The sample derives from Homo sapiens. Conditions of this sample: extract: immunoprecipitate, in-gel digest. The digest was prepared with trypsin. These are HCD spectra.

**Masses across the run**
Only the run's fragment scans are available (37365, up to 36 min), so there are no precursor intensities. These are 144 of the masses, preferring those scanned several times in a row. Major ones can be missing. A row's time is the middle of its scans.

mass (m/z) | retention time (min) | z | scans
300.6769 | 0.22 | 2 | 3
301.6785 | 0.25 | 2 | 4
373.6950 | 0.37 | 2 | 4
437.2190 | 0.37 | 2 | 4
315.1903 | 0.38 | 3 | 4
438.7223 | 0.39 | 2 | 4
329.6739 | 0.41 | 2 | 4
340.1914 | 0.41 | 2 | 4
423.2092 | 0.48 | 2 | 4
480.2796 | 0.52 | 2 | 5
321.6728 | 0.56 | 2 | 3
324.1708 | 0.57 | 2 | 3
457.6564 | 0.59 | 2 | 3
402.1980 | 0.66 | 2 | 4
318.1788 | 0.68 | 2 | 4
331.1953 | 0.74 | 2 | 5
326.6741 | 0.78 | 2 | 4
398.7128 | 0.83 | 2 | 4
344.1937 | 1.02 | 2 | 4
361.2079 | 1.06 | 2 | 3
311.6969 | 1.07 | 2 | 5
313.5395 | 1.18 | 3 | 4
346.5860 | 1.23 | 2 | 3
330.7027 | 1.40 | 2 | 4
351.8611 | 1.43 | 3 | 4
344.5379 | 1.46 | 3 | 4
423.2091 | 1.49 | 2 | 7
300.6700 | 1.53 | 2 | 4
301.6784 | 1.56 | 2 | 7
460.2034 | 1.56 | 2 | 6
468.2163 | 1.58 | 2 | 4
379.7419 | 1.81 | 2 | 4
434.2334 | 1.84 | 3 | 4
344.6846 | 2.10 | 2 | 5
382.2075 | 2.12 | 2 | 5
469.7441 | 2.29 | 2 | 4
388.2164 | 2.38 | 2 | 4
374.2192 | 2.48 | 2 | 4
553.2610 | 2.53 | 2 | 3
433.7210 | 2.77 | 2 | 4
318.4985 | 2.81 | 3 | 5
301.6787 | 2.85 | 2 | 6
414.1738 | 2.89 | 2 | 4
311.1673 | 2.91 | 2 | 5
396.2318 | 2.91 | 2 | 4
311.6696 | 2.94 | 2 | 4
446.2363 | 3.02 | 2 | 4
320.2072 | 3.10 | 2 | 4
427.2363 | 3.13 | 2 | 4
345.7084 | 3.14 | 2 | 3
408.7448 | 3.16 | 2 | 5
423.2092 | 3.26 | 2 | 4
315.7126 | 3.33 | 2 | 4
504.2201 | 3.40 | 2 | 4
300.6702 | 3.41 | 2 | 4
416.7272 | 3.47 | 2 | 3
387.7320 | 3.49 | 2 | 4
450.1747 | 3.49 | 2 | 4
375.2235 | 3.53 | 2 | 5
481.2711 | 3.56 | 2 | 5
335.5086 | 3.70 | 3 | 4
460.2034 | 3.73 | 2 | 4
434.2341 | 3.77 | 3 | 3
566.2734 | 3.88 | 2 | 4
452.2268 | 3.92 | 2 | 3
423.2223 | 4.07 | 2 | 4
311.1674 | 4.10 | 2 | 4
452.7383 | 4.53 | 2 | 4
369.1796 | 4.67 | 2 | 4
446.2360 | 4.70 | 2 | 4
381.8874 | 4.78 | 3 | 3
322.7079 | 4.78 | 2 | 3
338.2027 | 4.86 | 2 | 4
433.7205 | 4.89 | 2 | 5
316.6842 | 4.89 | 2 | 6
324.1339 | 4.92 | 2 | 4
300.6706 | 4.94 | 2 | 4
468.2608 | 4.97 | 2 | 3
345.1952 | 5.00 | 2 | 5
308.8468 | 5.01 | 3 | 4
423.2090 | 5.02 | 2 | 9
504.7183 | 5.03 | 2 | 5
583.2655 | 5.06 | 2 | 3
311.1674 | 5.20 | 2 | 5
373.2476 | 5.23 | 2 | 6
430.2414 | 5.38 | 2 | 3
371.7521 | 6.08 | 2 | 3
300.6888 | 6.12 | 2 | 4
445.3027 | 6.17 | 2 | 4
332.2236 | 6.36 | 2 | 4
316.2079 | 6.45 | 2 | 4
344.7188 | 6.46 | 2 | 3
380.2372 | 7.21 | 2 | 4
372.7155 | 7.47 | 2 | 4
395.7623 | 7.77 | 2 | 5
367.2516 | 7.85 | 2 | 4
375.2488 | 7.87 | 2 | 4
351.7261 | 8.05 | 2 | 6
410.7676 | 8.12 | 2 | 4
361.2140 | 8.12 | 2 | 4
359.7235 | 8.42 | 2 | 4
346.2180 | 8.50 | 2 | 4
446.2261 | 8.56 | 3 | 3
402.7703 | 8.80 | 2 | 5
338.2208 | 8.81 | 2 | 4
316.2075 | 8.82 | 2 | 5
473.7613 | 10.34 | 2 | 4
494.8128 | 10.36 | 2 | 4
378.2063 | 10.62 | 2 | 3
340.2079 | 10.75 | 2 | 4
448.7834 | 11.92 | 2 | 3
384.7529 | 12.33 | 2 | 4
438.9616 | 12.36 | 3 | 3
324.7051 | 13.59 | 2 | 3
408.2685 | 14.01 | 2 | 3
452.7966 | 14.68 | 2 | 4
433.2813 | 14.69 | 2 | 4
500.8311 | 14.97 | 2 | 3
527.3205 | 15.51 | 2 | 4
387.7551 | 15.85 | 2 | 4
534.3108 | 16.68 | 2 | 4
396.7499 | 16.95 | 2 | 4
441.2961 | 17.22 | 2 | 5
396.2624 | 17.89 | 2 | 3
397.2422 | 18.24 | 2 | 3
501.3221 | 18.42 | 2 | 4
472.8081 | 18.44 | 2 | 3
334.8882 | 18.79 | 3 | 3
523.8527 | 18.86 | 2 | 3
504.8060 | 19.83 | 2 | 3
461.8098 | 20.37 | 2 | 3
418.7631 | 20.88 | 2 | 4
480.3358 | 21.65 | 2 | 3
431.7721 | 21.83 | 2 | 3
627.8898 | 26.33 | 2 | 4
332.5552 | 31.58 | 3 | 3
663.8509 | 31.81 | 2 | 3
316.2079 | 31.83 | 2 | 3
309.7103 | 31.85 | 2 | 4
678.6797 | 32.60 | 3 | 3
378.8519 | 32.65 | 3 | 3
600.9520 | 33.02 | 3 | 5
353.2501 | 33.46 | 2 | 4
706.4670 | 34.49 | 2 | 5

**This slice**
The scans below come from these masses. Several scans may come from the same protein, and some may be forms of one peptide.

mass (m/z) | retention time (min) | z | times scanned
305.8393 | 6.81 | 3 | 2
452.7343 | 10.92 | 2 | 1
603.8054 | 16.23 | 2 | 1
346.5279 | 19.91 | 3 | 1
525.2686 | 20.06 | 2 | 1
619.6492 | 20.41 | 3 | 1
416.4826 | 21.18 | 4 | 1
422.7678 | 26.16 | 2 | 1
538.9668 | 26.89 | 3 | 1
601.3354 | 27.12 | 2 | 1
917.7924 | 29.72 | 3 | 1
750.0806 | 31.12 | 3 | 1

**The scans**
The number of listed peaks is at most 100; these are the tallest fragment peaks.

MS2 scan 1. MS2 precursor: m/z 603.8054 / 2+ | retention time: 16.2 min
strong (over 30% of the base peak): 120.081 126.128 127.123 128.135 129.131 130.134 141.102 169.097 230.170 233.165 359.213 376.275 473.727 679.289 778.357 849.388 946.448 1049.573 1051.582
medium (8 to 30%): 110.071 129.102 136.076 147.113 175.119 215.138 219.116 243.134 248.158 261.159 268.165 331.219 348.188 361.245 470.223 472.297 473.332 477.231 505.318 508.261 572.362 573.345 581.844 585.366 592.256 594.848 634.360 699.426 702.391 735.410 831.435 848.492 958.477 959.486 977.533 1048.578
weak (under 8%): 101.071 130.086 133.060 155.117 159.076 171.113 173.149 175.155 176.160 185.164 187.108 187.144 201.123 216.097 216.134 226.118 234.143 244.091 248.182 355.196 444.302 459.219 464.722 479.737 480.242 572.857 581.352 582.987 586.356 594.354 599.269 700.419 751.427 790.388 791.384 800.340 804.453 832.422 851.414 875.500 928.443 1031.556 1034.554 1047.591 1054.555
Shortlist:
* FLPAVSDENSK (confident, 99%)
Protein: 28S rRNA (cytosine(4447)-C(5))-methyltransferase (NOP2, P46087)
Assignments: 147.113 -> y1, 234.143 -> y2, 348.188 -> y3, 477.231 -> y4, 592.256 -> y5, 679.289 -> y6, 778.357 -> y7, 849.388 -> y8, 946.448 -> y9, 473.727 -> y9++, 261.159 -> b2, 129.102 -> y1-H2O, 130.086 -> y1-NH3, 216.134 -> y2-H2O, 459.219 -> y4-H2O, 928.443 -> y9-H2O, 464.722 -> y9-H2O++, 233.165 -> a2, 268.165 -> internal PAV, 355.196 -> internal PAVS, 470.223 -> internal PAVSD, 599.269 -> internal PAVSDE, 120.081 -> imm. F

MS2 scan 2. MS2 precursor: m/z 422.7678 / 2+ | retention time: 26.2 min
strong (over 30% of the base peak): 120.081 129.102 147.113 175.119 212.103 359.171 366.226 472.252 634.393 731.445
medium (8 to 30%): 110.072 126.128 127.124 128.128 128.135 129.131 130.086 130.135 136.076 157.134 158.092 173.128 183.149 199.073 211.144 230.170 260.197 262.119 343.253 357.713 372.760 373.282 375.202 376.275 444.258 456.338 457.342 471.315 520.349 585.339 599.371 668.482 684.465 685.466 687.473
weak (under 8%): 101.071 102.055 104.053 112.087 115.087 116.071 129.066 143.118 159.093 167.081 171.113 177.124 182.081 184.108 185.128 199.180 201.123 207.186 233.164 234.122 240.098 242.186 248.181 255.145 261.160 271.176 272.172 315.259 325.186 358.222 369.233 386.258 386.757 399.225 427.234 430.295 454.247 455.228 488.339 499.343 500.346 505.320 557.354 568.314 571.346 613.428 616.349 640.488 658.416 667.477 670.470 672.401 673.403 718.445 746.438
Shortlist:
* IPNFILK (confident, 99%)
Protein: Focadhesin (FOCAD, Q5VW36)
Assignments: 147.113 -> y1, 260.197 -> y2, 373.282 -> y3, 520.349 -> y4, 634.393 -> y5, 731.445 -> y6, 366.226 -> y6++, 211.144 -> b2, 325.186 -> b3, 472.252 -> b4, 585.339 -> b5, 129.102 -> y1-H2O, 130.086 -> y1-NH3, 242.186 -> y2-H2O, 357.713 -> y6-NH3++, 454.247 -> b4-H2O, 455.228 -> b4-NH3, 568.314 -> b5-NH3, 183.149 -> a2, 444.258 -> a4, 359.171 -> internal PNF, 375.202 -> internal NFI, 120.081 -> imm. F

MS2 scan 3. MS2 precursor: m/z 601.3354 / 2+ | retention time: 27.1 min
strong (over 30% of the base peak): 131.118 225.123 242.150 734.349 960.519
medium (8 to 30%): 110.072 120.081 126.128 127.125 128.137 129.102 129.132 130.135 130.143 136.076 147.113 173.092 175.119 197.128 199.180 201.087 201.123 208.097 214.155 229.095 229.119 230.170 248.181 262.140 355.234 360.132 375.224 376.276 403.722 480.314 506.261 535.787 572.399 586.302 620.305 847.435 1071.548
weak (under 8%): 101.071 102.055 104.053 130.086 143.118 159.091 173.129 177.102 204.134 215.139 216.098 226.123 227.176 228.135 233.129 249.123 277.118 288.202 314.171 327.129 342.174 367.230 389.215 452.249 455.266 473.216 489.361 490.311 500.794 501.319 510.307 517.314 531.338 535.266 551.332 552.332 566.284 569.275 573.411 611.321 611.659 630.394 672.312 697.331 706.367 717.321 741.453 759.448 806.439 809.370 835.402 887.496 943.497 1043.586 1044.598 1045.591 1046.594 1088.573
Shortlist:
* IQLINNMLDK (confident, 99%)
Protein: Phosphoglycerate kinase 1 (PGK1, P00558)
Assignments: 147.113 -> y1, 262.140 -> y2, 375.224 -> y3, 506.261 -> y4, 620.305 -> y5, 734.349 -> y6, 847.435 -> y7, 960.519 -> y8, 1088.573 -> y9, 242.150 -> b2, 355.234 -> b3, 129.102 -> y1-H2O, 130.086 -> y1-NH3, 717.321 -> y6-NH3, 943.497 -> y8-NH3, 1071.548 -> y9-NH3, 535.787 -> y9-H2O++, 225.123 -> b2-NH3, 214.155 -> a2, 342.174 -> internal INN, 360.132 -> internal NNM, 473.216 -> internal INNM, 101.071 -> imm. Q, 104.053 -> imm. M

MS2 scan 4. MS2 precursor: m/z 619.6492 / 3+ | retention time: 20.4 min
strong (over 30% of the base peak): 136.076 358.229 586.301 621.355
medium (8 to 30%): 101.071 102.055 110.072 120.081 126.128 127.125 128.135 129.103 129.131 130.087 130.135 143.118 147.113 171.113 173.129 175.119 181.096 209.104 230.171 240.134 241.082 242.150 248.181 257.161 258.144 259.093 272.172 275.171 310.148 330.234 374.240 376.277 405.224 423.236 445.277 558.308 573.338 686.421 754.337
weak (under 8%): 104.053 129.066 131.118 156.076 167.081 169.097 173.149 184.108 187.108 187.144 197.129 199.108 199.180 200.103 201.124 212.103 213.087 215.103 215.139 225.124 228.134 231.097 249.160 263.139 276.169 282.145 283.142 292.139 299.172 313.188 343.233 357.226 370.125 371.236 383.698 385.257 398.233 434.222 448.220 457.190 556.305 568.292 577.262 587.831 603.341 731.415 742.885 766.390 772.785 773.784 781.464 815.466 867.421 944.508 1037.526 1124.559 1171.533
Shortlist:
* HATIYPTEEELQAVQK (confident, 99%)
Protein: Zinc finger RNA-binding protein (ZFR, Q96KR1)
Assignments: 147.113 -> y1, 275.171 -> y2, 374.240 -> y3, 445.277 -> y4, 573.338 -> y5, 686.421 -> y6, 815.466 -> y7, 944.508 -> y8, 209.104 -> b2, 310.148 -> b3, 423.236 -> b4, 586.301 -> b5, 1171.533 -> b10, 129.103 -> y1-H2O, 130.087 -> y1-NH3, 257.161 -> y2-H2O, 258.144 -> y2-NH3, 556.305 -> y5-NH3, 292.139 -> b3-H2O, 405.224 -> b4-H2O, 568.292 -> b5-H2O, 766.390 -> b7-H2O, 383.698 -> b7-H2O++, 448.220 -> b8-H2O++, 577.262 -> b10-H2O++, 558.308 -> a5, 299.172 -> internal QAV, 313.188 -> internal LQA, 101.071 -> imm. Q, 102.055 -> imm. E, 110.072 -> imm. H, 136.076 -> imm. Y

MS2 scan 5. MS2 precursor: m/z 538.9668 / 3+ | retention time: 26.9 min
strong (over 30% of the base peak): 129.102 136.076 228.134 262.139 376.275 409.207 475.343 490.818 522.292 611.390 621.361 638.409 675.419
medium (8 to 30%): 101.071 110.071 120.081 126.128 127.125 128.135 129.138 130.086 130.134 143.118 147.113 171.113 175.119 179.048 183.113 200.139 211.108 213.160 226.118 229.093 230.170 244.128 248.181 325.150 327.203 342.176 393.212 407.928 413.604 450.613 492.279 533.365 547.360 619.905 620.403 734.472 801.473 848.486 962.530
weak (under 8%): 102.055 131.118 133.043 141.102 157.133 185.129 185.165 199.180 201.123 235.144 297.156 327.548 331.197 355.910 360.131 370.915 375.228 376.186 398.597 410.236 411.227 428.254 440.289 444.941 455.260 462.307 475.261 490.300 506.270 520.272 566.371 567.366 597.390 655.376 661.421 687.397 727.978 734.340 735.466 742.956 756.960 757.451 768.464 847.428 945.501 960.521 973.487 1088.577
Against scan 3, this peptide measures about 413.22 Da heavier. Recurring here: scan 3's y1, y2, y3, y4, y6, y7, y8 and y9. Moved by the same mass: scan 3's b2 to 655.376 (b6 here), b3 to 768.464 (b7 here).
Shortlist:
* VADKIQLINNMLDK (fairly confident, 90%)
Protein: Phosphoglycerate kinase 1 (PGK1, P00558)
Assignments: 147.113 -> y1, 262.139 -> y2, 375.228 -> y3, 506.270 -> y4, 734.340 -> y6, 847.428 -> y7, 960.521 -> y8, 1088.577 -> y9, 171.113 -> b2, 655.376 -> b6, 768.464 -> b7, 129.102 -> y1-H2O, 130.086 -> y1-NH3, 244.128 -> y2-H2O, 143.118 -> a2, 101.071 -> imm. Q

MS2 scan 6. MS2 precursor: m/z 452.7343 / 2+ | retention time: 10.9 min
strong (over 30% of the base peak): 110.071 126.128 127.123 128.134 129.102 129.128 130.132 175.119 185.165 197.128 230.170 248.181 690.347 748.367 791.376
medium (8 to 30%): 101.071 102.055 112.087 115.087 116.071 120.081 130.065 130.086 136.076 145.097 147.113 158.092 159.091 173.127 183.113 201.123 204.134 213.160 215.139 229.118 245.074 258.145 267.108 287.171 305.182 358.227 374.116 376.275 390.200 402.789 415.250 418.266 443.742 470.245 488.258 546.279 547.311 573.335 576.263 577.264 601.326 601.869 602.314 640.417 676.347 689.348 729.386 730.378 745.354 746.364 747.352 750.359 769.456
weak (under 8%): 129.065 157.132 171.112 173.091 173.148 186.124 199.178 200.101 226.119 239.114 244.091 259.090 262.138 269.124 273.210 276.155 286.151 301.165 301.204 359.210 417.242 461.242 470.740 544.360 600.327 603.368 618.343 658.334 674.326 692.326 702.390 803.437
Shortlist:
* IDEELTGK (fairly confident, 90%)
Protein: Nuclear pore complex protein Nup85 (NUP85, Q9BW27)
Assignments: 147.113 -> y1, 204.134 -> y2, 305.182 -> y3, 418.266 -> y4, 547.311 -> y5, 676.347 -> y6, 791.376 -> y7, 229.118 -> b2, 129.102 -> y1-H2O, 130.086 -> y1-NH3, 186.124 -> y2-H2O, 287.171 -> y3-H2O, 658.334 -> y6-H2O, 201.123 -> a2, 102.055 -> imm. E

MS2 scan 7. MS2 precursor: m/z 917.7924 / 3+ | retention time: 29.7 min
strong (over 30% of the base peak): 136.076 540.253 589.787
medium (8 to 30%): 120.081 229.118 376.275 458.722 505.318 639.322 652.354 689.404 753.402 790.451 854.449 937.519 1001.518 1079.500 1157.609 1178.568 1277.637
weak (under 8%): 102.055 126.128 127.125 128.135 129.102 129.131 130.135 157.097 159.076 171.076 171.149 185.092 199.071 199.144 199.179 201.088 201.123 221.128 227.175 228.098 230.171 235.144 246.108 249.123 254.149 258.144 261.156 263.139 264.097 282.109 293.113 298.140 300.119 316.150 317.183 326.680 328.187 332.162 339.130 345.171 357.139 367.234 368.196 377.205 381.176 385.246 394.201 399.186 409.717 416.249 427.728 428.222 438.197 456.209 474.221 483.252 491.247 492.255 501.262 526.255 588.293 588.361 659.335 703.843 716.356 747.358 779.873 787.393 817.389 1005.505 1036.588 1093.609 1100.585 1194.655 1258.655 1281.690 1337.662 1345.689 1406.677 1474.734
Shortlist:
* VYSGYRGLSPLDAPELDGLDQVGQIS via the M+2 peak (doubtful, 20%)
* KIEEASKAVENGSEALM[+15.9949]ILDDQTNK via the M+2 peak (doubtful, 15%)
Assignments, taking the likeliest candidate: 263.139 -> b2, 492.255 -> b9++, 201.123 -> y2-H2O, 332.162 -> b3-H2O, 483.252 -> b9-H2O++, 235.144 -> a2, 102.055 -> imm. E, 136.076 -> imm. Y

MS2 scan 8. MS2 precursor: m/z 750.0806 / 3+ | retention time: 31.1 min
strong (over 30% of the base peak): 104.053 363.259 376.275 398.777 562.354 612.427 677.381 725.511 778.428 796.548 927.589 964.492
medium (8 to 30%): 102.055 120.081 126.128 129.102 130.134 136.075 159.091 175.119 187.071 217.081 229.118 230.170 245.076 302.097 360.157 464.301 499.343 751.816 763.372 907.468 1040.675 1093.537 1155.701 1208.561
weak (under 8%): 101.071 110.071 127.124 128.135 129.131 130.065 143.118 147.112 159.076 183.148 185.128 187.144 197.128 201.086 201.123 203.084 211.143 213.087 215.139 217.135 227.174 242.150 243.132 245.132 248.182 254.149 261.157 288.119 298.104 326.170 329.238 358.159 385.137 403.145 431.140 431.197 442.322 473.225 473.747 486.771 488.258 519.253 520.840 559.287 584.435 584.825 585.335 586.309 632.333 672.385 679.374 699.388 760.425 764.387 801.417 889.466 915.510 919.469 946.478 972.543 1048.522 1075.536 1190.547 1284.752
Shortlist:
* AHKPYTEDLTAHVRRNALR (doubtful, 20%)
* TEQVTKNIQELLRAAQEFK via the M+2 peak (doubtful, 10%)
Assignments, taking the likeliest candidate: 175.119 -> y1, 519.253 -> b9-H2O++, 801.417 -> b14-H2O++, 102.055 -> imm. E, 110.071 -> imm. H, 136.075 -> imm. Y

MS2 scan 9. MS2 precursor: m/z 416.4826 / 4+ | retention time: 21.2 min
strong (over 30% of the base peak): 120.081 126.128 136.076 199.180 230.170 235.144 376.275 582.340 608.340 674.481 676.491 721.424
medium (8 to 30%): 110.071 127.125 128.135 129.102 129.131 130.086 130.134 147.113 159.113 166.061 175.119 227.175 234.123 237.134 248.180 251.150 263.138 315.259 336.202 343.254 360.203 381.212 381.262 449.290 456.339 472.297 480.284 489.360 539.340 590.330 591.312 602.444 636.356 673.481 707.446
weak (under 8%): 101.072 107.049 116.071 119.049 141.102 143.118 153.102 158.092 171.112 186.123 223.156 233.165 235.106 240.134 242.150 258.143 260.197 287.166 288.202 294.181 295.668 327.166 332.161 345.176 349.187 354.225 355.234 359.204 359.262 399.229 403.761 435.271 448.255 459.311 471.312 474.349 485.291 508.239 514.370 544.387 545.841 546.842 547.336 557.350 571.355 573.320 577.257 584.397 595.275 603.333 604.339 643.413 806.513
Shortlist:
* KESYSVYVYK[+57.0215]VLK (leaning, 75%)
Protein: Histone H2B type 1-K (H2BC12, O60814) (or a close relative), if the peptide is right
Assignments: 147.113 -> y1, 260.197 -> y2, 359.262 -> y3, 544.387 -> y4, 707.446 -> y5, 354.225 -> y5++, 806.513 -> y6, 403.761 -> y6++, 485.291 -> y7++, 258.143 -> b2, 345.176 -> b3, 508.239 -> b4, 595.275 -> b5, 129.102 -> y1-H2O, 130.086 -> y1-NH3, 240.134 -> b2-H2O, 327.166 -> b3-H2O, 577.257 -> b5-H2O, 136.076 -> imm. Y

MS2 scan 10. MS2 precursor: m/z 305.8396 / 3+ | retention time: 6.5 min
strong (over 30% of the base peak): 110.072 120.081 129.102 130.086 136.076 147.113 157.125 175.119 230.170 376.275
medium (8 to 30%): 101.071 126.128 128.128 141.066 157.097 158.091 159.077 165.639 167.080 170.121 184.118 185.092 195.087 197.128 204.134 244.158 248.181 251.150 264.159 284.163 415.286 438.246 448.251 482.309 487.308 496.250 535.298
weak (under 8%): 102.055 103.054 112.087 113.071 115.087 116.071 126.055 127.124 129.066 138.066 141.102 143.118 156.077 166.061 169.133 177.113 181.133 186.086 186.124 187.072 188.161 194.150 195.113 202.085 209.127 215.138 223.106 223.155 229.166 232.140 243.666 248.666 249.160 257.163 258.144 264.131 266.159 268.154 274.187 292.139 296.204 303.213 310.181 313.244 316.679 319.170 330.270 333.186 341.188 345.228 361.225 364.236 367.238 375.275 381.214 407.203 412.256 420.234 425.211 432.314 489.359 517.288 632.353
Shortlist:
* VPSPPPGHK (confident, 98%)
Protein: DNA topoisomerase 1 (TOP1, P11387)
Assignments: 147.113 -> y1, 438.246 -> y4, 535.298 -> y5, 268.154 -> y5++, 632.353 -> y6, 316.679 -> y6++, 197.128 -> b2, 284.163 -> b3, 381.214 -> b4, 129.102 -> y1-H2O, 130.086 -> y1-NH3, 266.159 -> y2-H2O, 420.234 -> y4-H2O, 169.133 -> a2, 110.072 -> imm. H

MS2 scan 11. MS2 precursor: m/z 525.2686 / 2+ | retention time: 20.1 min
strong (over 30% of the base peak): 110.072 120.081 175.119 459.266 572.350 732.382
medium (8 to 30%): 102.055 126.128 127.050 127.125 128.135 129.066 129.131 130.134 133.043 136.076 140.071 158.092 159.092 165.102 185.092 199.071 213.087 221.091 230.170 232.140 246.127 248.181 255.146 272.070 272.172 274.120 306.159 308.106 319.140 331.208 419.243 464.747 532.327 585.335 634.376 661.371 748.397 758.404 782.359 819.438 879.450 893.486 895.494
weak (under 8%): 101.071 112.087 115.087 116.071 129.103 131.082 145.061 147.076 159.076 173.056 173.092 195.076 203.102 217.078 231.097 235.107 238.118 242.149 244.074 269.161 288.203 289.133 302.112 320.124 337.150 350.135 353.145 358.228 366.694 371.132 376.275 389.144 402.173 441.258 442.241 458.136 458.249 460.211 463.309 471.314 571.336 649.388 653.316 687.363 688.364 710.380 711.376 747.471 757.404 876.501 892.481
Shortlist:
* ETASELLMR (confident, 99%)
Protein: Spectrin beta chain, non-erythrocytic 1 (SPTBN1, Q01082)
Assignments: 175.119 -> y1, 306.159 -> y2, 419.243 -> y3, 532.327 -> y4, 661.371 -> y5, 748.397 -> y6, 819.438 -> y7, 231.097 -> b2, 158.092 -> y1-NH3, 289.133 -> y2-NH3, 213.087 -> b2-H2O, 102.055 -> a1, 203.102 -> a2, 112.087 -> imm. R-NH3

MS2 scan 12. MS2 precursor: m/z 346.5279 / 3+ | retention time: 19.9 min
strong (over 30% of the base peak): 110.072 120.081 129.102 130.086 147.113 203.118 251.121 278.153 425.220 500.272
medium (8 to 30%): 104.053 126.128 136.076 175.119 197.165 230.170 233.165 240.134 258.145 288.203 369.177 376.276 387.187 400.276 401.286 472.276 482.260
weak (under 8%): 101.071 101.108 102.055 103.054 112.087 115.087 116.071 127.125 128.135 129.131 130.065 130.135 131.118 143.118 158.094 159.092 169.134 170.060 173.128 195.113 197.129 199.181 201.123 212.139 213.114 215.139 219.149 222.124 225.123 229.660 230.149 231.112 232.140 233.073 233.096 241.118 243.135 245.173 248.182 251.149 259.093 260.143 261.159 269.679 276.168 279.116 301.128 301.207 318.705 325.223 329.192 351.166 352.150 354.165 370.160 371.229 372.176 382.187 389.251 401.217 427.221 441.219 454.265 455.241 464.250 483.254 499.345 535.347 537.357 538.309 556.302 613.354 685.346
Shortlist:
* KEELLFMK (confident, 99%)
Protein: Keratin, type I cytoskeletal 18 (KRT18, P05783) (or a close relative)
Assignments: 147.113 -> y1, 278.153 -> y2, 425.220 -> y3, 213.114 -> y3++, 538.309 -> y4, 455.241 -> y7++, 258.145 -> b2, 387.187 -> b3, 500.272 -> b4, 613.354 -> b5, 129.102 -> y1-H2O, 130.086 -> y1-NH3, 260.143 -> y2-H2O, 240.134 -> b2-H2O, 241.118 -> b2-NH3, 369.177 -> b3-H2O, 370.160 -> b3-NH3, 482.260 -> b4-H2O, 101.108 -> a1, 230.149 -> a2, 472.276 -> a4, 215.139 -> internal EL-CO, 225.123 -> internal EL-H2O, 233.165 -> internal LF-CO, 243.135 -> internal EL, 251.121 -> internal FM-CO, 259.093 -> internal EE, 261.159 -> internal LF, 279.116 -> internal FM, 354.165 -> internal EEL-H2O, 372.176 -> internal EEL, 102.055 -> imm. E, 104.053 -> imm. M, 120.081 -> imm. F

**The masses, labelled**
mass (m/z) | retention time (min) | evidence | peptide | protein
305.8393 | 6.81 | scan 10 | VPSPPPGHK | TOP1
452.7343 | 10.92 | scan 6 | IDEELTGK | NUP85
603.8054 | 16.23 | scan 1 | FLPAVSDENSK | NOP2
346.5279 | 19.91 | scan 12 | KEELLFMK | KRT18 (or a close relative)
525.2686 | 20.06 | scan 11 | ETASELLMR | SPTBN1
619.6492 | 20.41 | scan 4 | HATIYPTEEELQAVQK | ZFR
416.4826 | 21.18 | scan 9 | KESYSVYVYK[+57.0215]VLK (uncertain) | H2BC12 (or a close relative), if the peptide is right
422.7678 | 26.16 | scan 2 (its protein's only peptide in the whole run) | IPNFILK | FOCAD (rests on one peptide)
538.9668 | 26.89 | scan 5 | VADKIQLINNMLDK | PGK1
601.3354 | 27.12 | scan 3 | IQLINNMLDK | PGK1
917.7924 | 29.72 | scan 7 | VYSGYRGLSPLDAPELDGLDQVGQIS via the M+2 peak (only a guess) | -
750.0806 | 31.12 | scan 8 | AHKPYTEDLTAHVRRNALR (only a guess) | -

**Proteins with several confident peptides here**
- Scans 3 and 5: 2 peptides of Phosphoglycerate kinase 1 (PGK1, P00558). These scans cover residues 217-230 of its 417 residues.